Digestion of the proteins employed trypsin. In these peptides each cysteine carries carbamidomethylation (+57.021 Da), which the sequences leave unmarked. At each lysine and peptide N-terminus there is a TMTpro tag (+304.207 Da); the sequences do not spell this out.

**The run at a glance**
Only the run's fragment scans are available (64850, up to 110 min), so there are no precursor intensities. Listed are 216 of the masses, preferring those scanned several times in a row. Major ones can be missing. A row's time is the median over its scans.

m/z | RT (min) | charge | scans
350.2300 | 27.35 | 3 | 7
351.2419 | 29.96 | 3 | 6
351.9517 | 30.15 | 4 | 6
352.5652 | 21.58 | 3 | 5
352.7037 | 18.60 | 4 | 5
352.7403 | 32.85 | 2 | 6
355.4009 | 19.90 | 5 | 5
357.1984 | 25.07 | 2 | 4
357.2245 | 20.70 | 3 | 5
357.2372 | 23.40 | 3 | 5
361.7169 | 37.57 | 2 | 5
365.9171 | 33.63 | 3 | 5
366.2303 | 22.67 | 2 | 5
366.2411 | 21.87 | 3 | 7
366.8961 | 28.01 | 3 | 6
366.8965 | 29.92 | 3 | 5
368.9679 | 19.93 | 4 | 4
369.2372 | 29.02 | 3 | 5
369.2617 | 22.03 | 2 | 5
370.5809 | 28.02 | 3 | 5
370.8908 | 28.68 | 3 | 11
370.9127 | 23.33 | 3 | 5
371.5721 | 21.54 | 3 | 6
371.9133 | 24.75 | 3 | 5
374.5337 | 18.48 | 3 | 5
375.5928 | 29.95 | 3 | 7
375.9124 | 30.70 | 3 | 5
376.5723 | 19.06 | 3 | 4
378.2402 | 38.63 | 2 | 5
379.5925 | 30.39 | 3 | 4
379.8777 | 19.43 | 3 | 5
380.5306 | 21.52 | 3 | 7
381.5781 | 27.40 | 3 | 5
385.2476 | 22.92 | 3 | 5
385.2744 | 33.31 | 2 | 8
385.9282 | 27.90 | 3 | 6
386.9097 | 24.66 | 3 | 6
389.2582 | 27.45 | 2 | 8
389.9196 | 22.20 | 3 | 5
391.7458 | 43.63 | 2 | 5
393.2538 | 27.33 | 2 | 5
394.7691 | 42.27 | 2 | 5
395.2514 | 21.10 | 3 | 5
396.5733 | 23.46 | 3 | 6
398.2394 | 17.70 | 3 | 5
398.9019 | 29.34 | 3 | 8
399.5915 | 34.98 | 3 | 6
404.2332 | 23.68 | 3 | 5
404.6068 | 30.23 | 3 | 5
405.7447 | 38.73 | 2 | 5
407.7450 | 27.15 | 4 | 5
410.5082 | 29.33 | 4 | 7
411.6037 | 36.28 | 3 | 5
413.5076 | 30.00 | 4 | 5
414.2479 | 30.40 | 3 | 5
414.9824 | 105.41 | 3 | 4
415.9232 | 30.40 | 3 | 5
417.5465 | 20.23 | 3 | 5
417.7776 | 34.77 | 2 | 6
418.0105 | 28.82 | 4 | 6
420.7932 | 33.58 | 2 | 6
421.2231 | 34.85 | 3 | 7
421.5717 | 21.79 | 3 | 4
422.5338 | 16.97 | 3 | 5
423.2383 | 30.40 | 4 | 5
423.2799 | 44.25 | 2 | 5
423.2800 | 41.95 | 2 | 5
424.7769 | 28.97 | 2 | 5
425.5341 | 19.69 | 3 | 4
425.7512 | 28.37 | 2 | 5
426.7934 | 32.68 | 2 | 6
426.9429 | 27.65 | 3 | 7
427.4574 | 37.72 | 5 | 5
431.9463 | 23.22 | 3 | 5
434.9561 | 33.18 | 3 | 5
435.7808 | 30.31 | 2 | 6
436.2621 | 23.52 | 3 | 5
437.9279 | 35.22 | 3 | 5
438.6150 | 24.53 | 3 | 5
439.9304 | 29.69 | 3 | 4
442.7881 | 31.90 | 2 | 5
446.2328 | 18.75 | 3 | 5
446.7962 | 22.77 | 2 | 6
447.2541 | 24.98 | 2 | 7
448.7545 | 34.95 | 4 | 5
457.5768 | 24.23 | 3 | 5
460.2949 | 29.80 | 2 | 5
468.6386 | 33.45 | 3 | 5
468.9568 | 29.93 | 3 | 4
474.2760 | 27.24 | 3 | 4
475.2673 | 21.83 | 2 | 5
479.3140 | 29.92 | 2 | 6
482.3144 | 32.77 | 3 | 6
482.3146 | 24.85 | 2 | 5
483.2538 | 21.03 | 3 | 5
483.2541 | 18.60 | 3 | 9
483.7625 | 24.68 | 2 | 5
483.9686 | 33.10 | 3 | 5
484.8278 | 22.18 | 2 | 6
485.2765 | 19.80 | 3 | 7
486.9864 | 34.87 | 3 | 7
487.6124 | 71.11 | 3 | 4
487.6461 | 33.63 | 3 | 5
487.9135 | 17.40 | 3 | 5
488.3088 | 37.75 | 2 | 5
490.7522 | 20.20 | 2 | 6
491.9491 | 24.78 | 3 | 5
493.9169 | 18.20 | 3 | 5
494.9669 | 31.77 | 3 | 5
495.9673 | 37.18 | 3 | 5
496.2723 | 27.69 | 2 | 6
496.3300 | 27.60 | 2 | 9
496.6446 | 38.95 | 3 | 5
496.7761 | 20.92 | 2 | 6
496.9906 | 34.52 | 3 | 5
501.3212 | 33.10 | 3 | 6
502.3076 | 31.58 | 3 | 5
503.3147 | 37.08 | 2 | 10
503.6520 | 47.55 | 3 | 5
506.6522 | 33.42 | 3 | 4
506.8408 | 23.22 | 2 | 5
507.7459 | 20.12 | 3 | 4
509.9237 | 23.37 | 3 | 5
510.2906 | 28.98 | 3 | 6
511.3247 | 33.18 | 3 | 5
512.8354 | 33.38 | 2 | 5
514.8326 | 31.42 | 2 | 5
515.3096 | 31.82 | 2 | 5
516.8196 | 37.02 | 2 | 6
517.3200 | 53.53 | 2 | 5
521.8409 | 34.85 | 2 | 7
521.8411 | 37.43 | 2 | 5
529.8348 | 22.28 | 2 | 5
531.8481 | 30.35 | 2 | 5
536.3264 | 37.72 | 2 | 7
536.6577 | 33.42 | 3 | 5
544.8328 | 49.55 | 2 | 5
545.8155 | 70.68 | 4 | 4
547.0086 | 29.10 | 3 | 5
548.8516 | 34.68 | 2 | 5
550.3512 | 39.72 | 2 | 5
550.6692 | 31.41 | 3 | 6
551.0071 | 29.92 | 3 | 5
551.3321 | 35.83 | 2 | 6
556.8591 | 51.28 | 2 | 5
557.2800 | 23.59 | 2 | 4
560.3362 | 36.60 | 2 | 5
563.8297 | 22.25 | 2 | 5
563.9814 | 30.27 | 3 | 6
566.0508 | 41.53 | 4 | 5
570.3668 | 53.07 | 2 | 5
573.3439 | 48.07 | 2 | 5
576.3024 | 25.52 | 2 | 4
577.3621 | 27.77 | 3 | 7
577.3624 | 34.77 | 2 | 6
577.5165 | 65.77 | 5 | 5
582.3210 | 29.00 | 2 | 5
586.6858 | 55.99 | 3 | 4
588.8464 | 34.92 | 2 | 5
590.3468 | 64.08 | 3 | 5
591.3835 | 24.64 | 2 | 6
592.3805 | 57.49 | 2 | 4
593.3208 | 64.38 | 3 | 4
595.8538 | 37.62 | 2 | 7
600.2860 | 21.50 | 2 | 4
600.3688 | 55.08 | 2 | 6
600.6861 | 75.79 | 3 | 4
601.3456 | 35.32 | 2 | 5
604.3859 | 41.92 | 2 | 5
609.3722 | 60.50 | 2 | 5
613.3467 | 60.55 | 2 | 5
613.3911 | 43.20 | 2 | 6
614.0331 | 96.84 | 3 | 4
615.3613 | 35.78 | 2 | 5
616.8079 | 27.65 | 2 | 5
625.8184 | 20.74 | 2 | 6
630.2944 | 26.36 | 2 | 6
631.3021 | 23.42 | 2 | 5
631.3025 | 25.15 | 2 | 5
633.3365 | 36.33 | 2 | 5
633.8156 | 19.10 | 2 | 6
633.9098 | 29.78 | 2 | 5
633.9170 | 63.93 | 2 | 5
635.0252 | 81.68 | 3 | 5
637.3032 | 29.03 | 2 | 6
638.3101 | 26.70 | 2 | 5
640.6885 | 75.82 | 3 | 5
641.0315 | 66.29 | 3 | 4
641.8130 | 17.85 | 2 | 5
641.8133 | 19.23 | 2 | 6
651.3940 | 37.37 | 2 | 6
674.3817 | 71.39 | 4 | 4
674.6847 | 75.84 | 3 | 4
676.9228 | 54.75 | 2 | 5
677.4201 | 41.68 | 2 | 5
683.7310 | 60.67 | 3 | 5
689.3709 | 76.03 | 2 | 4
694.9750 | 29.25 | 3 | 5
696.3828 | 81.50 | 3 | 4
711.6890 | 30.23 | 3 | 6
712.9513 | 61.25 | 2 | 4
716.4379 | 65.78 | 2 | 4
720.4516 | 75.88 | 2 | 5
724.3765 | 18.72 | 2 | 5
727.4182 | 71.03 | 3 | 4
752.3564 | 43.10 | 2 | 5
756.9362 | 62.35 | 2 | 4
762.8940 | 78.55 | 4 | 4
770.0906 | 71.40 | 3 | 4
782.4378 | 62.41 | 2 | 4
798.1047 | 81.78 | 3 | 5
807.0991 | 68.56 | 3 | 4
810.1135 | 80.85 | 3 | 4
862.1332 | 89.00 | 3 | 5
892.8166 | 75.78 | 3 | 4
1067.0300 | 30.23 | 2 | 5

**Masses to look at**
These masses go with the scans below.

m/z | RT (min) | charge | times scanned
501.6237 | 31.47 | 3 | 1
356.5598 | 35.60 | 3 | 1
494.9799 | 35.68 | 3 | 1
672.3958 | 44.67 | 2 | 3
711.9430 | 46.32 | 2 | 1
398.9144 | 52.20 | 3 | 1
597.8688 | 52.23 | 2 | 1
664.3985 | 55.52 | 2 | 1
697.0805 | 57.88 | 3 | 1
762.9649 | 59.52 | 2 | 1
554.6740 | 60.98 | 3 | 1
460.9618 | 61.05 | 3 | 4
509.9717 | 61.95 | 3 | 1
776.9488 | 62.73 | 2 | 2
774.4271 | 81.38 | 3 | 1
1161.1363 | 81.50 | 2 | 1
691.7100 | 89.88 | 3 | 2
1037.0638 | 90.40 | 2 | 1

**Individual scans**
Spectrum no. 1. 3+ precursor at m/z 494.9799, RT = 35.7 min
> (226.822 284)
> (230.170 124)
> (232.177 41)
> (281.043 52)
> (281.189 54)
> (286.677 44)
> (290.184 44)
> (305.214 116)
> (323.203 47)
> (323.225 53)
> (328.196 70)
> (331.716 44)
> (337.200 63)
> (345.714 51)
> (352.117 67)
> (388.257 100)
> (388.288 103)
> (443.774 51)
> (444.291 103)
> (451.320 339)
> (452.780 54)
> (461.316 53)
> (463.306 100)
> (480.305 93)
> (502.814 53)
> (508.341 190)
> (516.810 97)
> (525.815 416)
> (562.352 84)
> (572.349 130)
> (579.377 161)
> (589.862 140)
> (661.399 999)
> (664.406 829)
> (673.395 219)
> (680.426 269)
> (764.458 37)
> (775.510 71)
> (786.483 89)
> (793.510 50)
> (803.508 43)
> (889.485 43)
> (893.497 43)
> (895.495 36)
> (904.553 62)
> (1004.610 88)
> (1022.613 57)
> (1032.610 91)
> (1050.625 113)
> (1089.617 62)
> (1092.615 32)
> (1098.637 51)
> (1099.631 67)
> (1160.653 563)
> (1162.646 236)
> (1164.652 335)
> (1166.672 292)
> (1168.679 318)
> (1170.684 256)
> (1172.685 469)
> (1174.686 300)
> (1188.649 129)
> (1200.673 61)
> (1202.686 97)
Putative IDs:
* RQTLTQK: 0.99
Ions assigned: b2-NH3(2+) = 286.677; cleaved tag = 305.214; b3-NH3(2+) = 337.200; b3(2+) = 345.714; y4-H2O(2+) = 388.257; b5-H2O(2+) = 443.774; y1 = 451.320; b5(2+) = 452.780; b1 = 461.316; b6(2+) = 516.810; y2-NH3 = 562.352; b2-NH3 = 572.349; y2 = 579.377; b3-NH3 = 673.395; y3 = 680.426; a4 = 775.510; b4-NH3 = 786.483; y4 = 793.510; b4 = 803.508; b5 = 904.553; y6-H2O = 1004.610; y6 = 1022.613; b6 = 1032.610

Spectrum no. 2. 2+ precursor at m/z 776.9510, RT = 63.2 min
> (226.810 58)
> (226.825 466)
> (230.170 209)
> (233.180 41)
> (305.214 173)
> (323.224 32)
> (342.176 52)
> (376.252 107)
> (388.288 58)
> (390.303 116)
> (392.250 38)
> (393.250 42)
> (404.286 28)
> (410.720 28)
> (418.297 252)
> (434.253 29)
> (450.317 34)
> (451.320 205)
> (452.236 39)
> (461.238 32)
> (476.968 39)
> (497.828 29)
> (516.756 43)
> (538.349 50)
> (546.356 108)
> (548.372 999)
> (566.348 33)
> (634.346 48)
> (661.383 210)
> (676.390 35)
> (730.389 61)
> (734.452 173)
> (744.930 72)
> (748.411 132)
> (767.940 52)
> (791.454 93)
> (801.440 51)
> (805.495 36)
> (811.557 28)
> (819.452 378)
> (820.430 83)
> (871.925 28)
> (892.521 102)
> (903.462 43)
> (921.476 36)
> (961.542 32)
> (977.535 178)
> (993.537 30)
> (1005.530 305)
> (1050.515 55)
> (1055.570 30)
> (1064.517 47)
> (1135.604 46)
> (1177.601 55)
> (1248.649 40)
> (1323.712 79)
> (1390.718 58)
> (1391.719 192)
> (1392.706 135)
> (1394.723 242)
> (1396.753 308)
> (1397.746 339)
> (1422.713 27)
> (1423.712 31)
Putative IDs:
* IQDSAWPK: 0.99
Ions assigned: cleaved tag = 305.214; a1 = 390.303; b1 = 418.297; y1 = 451.320; b2 = 546.356; y2 = 548.372; b3 = 661.383; y3 = 734.452; b4 = 748.411; precursor-H2O(2+) = 767.940; a5 = 791.454; b5-H2O = 801.440; y4 = 805.495; b5 = 819.452; y5 = 892.521; a6 = 977.535; b6 = 1005.530; y7 = 1135.604

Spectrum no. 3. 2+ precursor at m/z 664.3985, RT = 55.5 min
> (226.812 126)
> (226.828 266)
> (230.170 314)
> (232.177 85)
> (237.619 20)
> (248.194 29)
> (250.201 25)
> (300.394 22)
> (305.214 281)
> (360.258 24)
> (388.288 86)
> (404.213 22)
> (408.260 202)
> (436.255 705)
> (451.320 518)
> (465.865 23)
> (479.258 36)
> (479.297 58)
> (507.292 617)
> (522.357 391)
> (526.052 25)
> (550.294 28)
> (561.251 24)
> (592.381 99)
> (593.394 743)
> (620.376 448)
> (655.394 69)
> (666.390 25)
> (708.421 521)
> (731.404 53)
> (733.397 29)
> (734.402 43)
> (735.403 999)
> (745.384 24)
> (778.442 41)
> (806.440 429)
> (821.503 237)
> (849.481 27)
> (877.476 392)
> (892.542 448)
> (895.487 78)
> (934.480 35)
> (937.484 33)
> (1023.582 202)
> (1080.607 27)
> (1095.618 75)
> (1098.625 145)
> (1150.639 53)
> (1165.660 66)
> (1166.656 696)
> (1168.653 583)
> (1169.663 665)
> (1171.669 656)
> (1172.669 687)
Putative IDs:
* MAIDAAK: 0.99
Ions assigned: cleaved tag = 305.214; a1 = 408.260; b1 = 436.255; y1 = 451.320; a2 = 479.297; b2 = 507.292; y2 = 522.357; a3 = 592.381; y3 = 593.394; b3 = 620.376; precursor-H2O(2+) = 655.394; y4 = 708.421; b4 = 735.403; a5 = 778.442; b5 = 806.440; y5 = 821.503; a6 = 849.481; b6 = 877.476; y6 = 892.542

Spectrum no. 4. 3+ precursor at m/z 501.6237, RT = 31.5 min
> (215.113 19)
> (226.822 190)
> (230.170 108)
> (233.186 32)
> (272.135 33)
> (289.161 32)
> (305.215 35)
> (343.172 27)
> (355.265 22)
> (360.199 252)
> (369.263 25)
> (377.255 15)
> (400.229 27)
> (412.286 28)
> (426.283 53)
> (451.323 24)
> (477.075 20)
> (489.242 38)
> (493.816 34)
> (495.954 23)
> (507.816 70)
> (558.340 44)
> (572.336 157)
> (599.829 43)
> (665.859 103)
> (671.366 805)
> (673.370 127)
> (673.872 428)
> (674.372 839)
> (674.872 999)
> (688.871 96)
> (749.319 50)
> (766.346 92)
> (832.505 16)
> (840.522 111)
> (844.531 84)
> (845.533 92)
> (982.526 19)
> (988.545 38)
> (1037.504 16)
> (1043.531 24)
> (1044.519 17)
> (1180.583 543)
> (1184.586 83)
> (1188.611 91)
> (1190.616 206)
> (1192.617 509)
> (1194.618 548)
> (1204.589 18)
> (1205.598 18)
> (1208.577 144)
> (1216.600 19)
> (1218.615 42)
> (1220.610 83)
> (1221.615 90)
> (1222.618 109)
Putative IDs:
* KNYEAGGR: 0.90
Ions assigned: y2-NH3 = 215.113; y3-NH3 = 272.135; y3 = 289.161; cleaved tag = 305.215; y4-NH3 = 343.172; y4 = 360.199; b1(2+) = 369.263; b2(2+) = 426.283; y5 = 489.242; precursor-NH3(3+) = 495.954; b3(2+) = 507.816; b4(2+) = 572.336; y7-NH3 = 749.319; y7 = 766.346

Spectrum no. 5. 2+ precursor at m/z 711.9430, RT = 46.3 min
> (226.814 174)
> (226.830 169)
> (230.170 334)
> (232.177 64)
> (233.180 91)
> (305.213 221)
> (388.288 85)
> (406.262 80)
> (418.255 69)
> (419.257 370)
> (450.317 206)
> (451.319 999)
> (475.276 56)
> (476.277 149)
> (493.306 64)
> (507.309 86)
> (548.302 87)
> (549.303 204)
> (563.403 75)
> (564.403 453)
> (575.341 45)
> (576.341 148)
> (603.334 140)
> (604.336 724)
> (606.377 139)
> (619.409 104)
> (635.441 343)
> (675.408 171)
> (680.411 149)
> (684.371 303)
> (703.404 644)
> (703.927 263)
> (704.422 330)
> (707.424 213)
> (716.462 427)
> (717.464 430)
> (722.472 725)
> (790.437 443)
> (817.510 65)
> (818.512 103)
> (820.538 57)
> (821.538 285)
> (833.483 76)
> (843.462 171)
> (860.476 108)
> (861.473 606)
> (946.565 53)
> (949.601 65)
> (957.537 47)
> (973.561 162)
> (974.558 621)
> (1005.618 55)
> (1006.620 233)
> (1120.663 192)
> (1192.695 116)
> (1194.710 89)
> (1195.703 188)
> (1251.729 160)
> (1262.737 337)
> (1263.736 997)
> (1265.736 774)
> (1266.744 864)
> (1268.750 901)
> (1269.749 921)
Putative IDs:
* TTVTPPAK: 0.90
Ions assigned: cleaved tag = 305.213; b1 = 406.262; y1 = 451.319; b2 = 507.309; b3 = 606.377; y3 = 619.409; b4 = 707.424; y4 = 716.462; y5 = 817.510
Apparently also in the isolation window: NGQVSAIK, 2+, precursor 712.94. Ions: b2 = 476.277; y2 = 564.403; b3 = 604.336; y3 = 635.441; b4 = 703.404; y4 = 722.472; b5 = 790.437; y5 = 821.538; b6 = 861.473; y6 = 949.601; b7 = 974.558; y7 = 1006.620

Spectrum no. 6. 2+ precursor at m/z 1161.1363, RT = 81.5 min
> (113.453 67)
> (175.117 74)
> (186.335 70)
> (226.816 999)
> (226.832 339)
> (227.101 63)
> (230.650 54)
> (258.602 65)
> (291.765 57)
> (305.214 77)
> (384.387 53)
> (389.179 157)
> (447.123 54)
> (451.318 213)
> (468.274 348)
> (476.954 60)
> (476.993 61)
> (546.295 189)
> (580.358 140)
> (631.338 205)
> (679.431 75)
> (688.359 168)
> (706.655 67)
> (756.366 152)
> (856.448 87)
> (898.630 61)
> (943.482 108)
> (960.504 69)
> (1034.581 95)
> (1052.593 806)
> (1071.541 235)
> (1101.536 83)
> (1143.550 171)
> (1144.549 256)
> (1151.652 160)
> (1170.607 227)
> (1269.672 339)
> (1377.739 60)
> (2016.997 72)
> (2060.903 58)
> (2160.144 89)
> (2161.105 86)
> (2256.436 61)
Putative IDs:
* YYGPASQVVPEFVEK: 0.99
Ions assigned: int(PE) = 227.101; cleaved tag = 305.214; int(YGPA) = 389.179; y1 = 451.318; b1 = 468.274; y2 = 580.358; b2 = 631.338; y3 = 679.431; b3 = 688.359; b5 = 856.448; b6 = 943.482; y6-H2O = 1034.581; y6 = 1052.593; b7 = 1071.541; y7 = 1151.652; b8 = 1170.607; b9 = 1269.672

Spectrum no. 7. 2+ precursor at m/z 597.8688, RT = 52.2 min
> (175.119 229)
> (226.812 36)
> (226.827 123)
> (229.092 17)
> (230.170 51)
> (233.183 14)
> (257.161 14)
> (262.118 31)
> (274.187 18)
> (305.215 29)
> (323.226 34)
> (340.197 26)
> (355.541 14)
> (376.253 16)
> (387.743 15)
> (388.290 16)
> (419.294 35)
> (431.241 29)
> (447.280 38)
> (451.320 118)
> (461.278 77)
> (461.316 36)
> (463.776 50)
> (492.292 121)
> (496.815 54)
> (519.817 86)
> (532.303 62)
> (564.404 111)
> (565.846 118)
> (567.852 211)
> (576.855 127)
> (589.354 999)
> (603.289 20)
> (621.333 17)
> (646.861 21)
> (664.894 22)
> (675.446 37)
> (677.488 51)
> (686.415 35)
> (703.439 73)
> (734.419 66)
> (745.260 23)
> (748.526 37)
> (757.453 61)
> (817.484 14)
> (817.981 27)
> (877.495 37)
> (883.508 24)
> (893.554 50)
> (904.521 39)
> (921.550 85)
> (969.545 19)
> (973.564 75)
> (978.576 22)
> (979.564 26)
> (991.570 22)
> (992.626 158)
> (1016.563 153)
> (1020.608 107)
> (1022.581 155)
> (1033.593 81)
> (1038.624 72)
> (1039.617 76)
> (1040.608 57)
Putative IDs:
* RLEAFVR: 0.99
Ions assigned: y1 = 175.119; y2-NH3 = 257.161; y2 = 274.187; cleaved tag = 305.215; b4(2+) = 387.743; b5(2+) = 461.278; b1 = 461.316; y4 = 492.292; precursor-NH3(2+) = 589.354; y5 = 621.333; a3 = 675.446; b3-NH3 = 686.415; b3 = 703.439; y6 = 734.419; b4-NH3 = 757.453; a5 = 893.554; b5-NH3 = 904.521; b5 = 921.550; a6 = 992.626; b6 = 1020.608

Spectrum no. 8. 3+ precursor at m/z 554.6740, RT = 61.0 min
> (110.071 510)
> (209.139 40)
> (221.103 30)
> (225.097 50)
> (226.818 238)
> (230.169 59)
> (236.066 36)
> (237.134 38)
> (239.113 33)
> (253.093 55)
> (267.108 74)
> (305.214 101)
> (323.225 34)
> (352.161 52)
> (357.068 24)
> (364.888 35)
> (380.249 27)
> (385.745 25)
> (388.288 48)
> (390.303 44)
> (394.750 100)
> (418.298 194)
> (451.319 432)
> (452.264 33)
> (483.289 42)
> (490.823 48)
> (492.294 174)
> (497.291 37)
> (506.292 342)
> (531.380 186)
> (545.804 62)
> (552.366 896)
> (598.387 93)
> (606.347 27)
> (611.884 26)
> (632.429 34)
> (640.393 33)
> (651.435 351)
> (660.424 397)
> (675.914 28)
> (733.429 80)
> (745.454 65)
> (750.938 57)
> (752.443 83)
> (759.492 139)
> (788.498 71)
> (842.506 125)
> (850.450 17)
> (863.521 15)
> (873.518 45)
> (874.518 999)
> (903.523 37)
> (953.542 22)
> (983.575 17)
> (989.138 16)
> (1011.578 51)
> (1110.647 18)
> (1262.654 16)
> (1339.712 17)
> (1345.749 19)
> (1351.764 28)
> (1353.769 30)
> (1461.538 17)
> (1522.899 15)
Putative IDs:
* LIEVDHVTK: 0.99
Ions assigned: immonium H = 110.071; int(HV-CO) = 209.139; int(DH-CO) = 225.097; int(HV) = 237.134; int(DH) = 253.093; cleaved tag = 305.214; int(VDH) = 352.161; y4-H2O(2+) = 385.745; a1 = 390.303; y4(2+) = 394.750; b1 = 418.298; y1 = 451.319; y5(2+) = 452.264; b6-H2O(2+) = 497.291; b6(2+) = 506.292; b2 = 531.380; y2 = 552.366; b8(2+) = 606.347; a3 = 632.429; y3 = 651.435; b3 = 660.424; b4 = 759.492; y4 = 788.498; b5 = 874.518; y5 = 903.523; b6 = 1011.578; b7 = 1110.647

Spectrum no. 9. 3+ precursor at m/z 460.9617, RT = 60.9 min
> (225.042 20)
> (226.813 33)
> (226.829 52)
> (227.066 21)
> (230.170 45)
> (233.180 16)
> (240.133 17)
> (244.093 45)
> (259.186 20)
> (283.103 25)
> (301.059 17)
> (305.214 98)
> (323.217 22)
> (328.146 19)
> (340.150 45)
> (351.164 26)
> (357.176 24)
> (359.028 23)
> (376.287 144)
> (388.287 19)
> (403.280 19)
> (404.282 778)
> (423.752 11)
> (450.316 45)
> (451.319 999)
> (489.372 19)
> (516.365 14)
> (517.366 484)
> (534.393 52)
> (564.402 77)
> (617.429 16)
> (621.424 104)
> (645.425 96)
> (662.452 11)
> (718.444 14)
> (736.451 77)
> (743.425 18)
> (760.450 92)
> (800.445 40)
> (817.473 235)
Putative IDs:
* VLQN[+0.9840]GIK: 0.99
Ions assigned: int(QN[+0.9840]) = 244.093; cleaved tag = 305.214; int(LQN[+0.9840]) = 357.176; a1 = 376.287; b1 = 404.282; y1 = 451.319; a2 = 489.372; b2 = 517.366; y2 = 564.402; a3 = 617.429; y3 = 621.424; b3 = 645.425; y4-H2O = 718.444; y4 = 736.451; b4-NH3 = 743.425; b4 = 760.450; b5-NH3 = 800.445; b5 = 817.473

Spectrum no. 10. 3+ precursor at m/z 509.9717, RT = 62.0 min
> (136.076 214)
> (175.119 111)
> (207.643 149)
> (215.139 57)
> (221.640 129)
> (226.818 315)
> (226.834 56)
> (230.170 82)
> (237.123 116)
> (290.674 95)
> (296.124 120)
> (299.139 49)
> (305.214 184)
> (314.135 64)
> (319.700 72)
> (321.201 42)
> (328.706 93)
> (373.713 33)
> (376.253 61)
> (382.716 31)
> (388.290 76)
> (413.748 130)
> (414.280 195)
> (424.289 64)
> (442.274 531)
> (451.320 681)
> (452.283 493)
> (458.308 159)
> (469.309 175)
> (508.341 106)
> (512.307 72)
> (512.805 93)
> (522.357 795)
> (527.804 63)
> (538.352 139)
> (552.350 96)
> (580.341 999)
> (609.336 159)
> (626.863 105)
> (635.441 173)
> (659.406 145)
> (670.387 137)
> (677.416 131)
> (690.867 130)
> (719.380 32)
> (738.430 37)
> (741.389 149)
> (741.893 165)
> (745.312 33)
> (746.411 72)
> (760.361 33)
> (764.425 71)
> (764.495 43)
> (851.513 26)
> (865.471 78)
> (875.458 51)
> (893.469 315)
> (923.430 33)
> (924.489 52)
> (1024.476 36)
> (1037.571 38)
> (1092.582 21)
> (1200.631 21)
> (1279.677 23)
Putative IDs:
* FQPSEIAK: 0.99
Ions assigned: int(PSE-H2O) = 296.124; cleaved tag = 305.214; int(PSE) = 314.135; a1 = 424.289; y1 = 451.320; b1 = 452.283; y2 = 522.357; a2 = 552.350; b2 = 580.341; y3 = 635.441; b4-H2O = 746.411; b4 = 764.425; y5 = 851.513; a5 = 865.471; b5-H2O = 875.458; b5 = 893.469

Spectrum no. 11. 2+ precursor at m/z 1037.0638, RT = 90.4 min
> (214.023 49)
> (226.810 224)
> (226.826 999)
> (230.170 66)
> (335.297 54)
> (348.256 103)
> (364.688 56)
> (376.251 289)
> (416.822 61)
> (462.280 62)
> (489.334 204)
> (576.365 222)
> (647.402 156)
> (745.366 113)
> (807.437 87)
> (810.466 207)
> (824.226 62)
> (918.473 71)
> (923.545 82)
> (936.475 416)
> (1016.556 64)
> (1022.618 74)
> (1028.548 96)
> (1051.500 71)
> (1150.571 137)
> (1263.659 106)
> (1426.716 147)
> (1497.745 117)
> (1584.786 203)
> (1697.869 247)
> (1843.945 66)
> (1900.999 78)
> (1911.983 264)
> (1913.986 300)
Putative IDs:
* ALSAYLVDEIQEVYR: 0.99
Ions assigned: a1 = 348.256; b1 = 376.251; b2 = 489.334; b3 = 576.365; b4 = 647.402; y6 = 807.437; b5 = 810.466; y7-H2O = 918.473; b6 = 923.545; y7 = 936.475; b7 = 1022.618; precursor-NH3(2+) = 1028.548; y8 = 1051.500; y9 = 1150.571; y10 = 1263.659; y11 = 1426.716; y12 = 1497.745; y13 = 1584.786; y14 = 1697.869

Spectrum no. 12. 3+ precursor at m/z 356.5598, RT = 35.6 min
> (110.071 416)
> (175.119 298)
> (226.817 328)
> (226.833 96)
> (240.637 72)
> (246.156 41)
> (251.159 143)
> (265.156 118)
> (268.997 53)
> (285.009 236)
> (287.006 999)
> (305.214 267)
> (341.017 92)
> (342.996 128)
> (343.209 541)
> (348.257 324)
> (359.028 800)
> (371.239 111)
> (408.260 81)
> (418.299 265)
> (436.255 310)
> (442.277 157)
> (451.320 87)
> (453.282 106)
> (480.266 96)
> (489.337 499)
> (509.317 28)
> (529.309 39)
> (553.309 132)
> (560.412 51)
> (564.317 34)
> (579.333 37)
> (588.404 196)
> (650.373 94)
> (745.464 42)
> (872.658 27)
Putative IDs:
* IAVHPAR: 0.99
Ions assigned: immonium H = 110.071; y1 = 175.119; y4(2+) = 240.637; y2 = 246.156; cleaved tag = 305.214; y3 = 343.209; b1 = 418.299; y4 = 480.266; b2 = 489.337; a3 = 560.412; y5 = 579.333; b3 = 588.404; y6 = 650.373

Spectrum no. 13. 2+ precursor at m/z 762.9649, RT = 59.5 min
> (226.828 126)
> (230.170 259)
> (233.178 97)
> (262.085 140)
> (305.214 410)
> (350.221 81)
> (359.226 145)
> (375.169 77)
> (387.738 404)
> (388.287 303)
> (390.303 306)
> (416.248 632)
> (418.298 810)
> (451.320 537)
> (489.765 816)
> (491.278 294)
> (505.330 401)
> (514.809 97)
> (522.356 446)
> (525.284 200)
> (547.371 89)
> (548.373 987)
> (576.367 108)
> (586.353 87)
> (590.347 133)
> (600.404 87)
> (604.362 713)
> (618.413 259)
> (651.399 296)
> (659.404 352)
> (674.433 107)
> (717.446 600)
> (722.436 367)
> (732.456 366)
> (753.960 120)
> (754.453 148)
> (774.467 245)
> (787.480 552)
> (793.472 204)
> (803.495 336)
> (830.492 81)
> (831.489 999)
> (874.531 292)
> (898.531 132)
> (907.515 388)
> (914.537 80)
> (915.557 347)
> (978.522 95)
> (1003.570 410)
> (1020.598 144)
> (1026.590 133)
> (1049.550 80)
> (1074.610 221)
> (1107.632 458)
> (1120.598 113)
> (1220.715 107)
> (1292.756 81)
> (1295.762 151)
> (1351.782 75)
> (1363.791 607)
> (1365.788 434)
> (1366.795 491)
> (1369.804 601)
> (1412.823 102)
Putative IDs:
* ISINAAEAK: 0.99
Ions assigned: cleaved tag = 305.214; a1 = 390.303; b1 = 418.298; y1 = 451.320; b2 = 505.330; y2 = 522.356; b3-H2O = 600.404; b3 = 618.413; y3 = 651.399; y4 = 722.436; b4 = 732.456; precursor-H2O(2+) = 753.960; precursor-NH3(2+) = 754.453; y5 = 793.472; b5 = 803.495; b6 = 874.531; y6 = 907.515; b7 = 1003.570; y7 = 1020.598; b8 = 1074.610; y8 = 1107.632

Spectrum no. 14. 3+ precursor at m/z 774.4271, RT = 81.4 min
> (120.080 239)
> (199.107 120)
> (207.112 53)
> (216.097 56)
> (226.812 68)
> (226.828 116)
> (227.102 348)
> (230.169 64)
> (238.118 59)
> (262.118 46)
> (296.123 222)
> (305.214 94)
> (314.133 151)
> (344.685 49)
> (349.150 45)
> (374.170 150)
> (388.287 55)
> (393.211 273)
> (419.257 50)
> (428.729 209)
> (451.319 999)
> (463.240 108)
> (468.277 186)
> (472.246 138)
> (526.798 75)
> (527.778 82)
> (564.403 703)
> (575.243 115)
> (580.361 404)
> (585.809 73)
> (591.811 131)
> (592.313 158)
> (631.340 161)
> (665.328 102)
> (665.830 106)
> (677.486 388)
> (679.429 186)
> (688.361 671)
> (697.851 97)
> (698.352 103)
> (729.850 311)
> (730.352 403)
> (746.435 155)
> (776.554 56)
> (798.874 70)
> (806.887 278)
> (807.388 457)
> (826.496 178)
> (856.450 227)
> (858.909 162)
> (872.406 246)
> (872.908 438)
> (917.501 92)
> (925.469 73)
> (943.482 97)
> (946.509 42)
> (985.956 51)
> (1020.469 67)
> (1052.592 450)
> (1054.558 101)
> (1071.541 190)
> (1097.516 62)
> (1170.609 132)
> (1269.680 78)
Same neutral mass as scan 6, at another charge and at about the same time. The peaks in common include that scan's b6, b7, b8, b9, y1, y2, y3 and y6.
Putative IDs:
* YYGPASQVVPEFVEK: 0.99
Ions assigned: immonium F = 120.080; cleaved tag = 305.214; int(PEF) = 374.170; y1 = 451.319; b1 = 468.277; y6(2+) = 526.798; y2 = 580.361; b2 = 631.340; y3 = 679.429; b3 = 688.361; y4 = 826.496; b5 = 856.450; b6-H2O = 925.469; b6 = 943.482; y6 = 1052.592; b7 = 1071.541; b8 = 1170.609; b9 = 1269.680
Apparently also in the isolation window: NIVDGNHQM[+15.9949]EPGMPESFNVLLK, 4+, precursor 774.15. Ions: y2 = 564.403; y3 = 677.486; b4 = 746.435; y4 = 776.554; b6 = 917.501; b7 = 1054.558

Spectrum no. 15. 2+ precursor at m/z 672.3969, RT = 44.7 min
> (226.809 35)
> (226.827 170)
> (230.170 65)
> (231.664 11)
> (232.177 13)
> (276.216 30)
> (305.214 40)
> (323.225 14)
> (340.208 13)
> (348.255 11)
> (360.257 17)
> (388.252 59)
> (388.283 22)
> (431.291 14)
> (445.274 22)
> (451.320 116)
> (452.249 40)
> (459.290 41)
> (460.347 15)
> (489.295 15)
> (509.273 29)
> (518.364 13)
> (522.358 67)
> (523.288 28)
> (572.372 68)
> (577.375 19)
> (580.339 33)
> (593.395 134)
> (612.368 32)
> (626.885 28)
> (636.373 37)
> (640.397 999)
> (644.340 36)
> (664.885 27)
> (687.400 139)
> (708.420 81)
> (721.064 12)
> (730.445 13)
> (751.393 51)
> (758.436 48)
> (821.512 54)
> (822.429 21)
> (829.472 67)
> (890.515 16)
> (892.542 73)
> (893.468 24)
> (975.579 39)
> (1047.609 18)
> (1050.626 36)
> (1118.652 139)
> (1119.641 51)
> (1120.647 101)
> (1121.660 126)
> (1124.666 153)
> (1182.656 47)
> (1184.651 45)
Relative to scan 3, the neutral mass is about 16.00 Da heavier. The peaks in common include scan 3's y1, y2, y3, y4, y5 and y6. Shifted by that mass: that scan's b1 to 452.249, b2 to 523.288, b3 to 636.373, b4 to 751.393, b5 to 822.429.
Putative IDs:
* M[+15.9949]AIDAAK: 0.99
Ions assigned: cleaved tag = 305.214; y1 = 451.320; b1 = 452.249; b2-CH4SO = 459.290; y2 = 522.358; b2 = 523.288; b3-CH4SO = 572.372; y3 = 593.395; b3 = 636.373; precursor-CH4SO(2+) = 640.397; b4-CH4SO = 687.400; y4 = 708.420; b4 = 751.393; b5-CH4SO = 758.436; y5 = 821.512; b5 = 822.429; b6-CH4SO = 829.472; y6 = 892.542; b6 = 893.468

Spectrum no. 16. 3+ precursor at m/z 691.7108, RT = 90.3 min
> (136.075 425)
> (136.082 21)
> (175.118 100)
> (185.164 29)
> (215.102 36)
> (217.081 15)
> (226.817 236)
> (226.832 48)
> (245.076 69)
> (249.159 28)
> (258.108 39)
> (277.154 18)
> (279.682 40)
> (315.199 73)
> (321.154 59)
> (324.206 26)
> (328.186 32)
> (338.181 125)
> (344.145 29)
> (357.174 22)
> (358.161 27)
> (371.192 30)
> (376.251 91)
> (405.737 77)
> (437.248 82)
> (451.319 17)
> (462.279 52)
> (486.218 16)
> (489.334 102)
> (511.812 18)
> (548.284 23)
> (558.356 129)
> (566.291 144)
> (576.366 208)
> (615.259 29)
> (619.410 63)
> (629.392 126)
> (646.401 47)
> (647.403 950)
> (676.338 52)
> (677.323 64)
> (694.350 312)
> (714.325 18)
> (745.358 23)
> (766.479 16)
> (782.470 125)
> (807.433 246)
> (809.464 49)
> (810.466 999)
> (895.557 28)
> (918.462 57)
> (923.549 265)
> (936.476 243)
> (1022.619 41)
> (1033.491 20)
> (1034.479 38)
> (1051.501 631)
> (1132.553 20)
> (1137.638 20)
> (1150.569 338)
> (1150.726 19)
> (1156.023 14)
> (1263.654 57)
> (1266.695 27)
Same neutral mass as scan 11, at another charge and at about the same time. The peaks in common include scan 11's b5, b6, b7, y6, y7, y8, y9 and y10.
Putative IDs:
* ALSAYLVDEIQEVYR: 0.99
Ions assigned: immonium Y = 136.075; y1 = 175.118; int(VD) = 215.102; int(DE-CO) = 217.081; int(DE) = 245.076; int(YL-CO) = 249.159; int(QE) = 258.108; int(YL) = 277.154; y2-NH3 = 321.154; int(LVD) = 328.186; y2 = 338.181; int(VDE) = 344.145; int(QEV) = 357.174; int(DEI) = 358.161; int(EIQ) = 371.192; b1 = 376.251; y3 = 437.248; int(DEIQ) = 486.218; b2 = 489.334; y4-H2O = 548.284; b3-H2O = 558.356; y4 = 566.291; b3 = 576.366; a4 = 619.410; b4-H2O = 629.392; b4 = 647.403; y5-H2O = 676.338; y5-NH3 = 677.323; y5 = 694.350; a5 = 782.470; y6 = 807.433; b5 = 810.466; a6 = 895.557; y7-H2O = 918.462; b6 = 923.549; y7 = 936.476; b7 = 1022.619; y8-H2O = 1033.491; y8-NH3 = 1034.479; y8 = 1051.501; y9-H2O = 1132.553; b8 = 1137.638; y9 = 1150.569; y10 = 1263.654; b9 = 1266.695

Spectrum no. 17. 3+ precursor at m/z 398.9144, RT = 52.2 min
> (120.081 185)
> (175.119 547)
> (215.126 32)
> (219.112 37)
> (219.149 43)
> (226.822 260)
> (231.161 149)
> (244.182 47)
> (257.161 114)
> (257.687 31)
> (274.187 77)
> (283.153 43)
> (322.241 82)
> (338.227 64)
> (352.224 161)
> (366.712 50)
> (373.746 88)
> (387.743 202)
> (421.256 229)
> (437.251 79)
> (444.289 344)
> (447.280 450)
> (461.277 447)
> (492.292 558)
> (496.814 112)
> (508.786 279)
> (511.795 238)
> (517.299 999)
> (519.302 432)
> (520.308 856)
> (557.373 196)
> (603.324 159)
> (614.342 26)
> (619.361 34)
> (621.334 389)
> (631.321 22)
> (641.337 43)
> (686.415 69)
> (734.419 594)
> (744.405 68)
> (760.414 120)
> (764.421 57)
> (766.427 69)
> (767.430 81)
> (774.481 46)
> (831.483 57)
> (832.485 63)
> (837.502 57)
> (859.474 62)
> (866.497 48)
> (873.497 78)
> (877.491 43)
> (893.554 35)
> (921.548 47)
Same neutral mass as scan 7, at another charge and at about the same time. Shared peaks include scan 7's b4(2+), b5, b5(2+), y1, y2, y4, y5 and y6.
Putative IDs:
* RLEAFVR: 0.99
Ions assigned: immonium F = 120.081; y1 = 175.119; int(AF) = 219.112; b1(2+) = 231.161; y2-NH3 = 257.161; y2 = 274.187; b3(2+) = 352.224; b4(2+) = 387.743; y3 = 421.256; b5(2+) = 461.277; y4 = 492.292; b2-NH3 = 557.373; y5-H2O = 603.324; y5 = 621.334; b3-NH3 = 686.415; y6 = 734.419; b4 = 774.481; a5 = 893.554; b5 = 921.548

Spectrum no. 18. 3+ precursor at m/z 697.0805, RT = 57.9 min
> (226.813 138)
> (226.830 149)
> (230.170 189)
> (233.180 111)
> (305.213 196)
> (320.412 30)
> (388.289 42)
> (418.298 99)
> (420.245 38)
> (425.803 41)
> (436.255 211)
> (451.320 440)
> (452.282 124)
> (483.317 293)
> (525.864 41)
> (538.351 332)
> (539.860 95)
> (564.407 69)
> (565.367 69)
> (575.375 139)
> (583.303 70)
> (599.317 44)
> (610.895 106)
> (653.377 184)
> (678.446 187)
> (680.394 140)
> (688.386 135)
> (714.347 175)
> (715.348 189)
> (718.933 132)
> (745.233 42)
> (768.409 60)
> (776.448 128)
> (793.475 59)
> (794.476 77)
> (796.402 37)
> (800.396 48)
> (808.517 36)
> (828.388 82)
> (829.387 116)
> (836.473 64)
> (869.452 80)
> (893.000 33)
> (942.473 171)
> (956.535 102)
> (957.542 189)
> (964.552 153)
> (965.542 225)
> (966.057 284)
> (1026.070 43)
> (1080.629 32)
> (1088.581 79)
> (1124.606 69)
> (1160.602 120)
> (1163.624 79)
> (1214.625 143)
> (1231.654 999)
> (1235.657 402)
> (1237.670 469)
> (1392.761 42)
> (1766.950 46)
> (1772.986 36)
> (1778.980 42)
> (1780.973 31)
Putative IDs:
* IKDLAATDN[+0.9840]SK: 0.99
Ions assigned: cleaved tag = 305.213; b1 = 418.298; b2(2+) = 425.803; y1 = 451.320; b3(2+) = 483.317; y2 = 538.351; b4(2+) = 539.860; b5(2+) = 575.375; b6(2+) = 610.895; y3 = 653.377; b8(2+) = 718.933; y4 = 768.409; b9(2+) = 776.448; y10(2+) = 836.473; y5 = 869.452; y8 = 1124.606

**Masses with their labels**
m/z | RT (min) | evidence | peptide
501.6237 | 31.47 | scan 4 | KNYEAGGR
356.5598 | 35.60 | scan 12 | IAVHPAR
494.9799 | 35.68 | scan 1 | RQTLTQK
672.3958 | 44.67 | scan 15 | M[+15.9949]AIDAAK
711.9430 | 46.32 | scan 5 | TTVTPPAK
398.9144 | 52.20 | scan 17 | RLEAFVR
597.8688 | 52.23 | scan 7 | RLEAFVR
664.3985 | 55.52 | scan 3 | MAIDAAK
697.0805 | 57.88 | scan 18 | IKDLAATDN[+0.9840]SK
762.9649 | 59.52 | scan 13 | ISINAAEAK
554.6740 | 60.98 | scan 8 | LIEVDHVTK
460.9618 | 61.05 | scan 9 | VLQN[+0.9840]GIK
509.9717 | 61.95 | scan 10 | FQPSEIAK
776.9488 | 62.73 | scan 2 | IQDSAWPK
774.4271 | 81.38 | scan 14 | YYGPASQVVPEFVEK
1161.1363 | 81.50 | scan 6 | YYGPASQVVPEFVEK
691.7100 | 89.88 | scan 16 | ALSAYLVDEIQEVYR
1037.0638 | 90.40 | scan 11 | ALSAYLVDEIQEVYR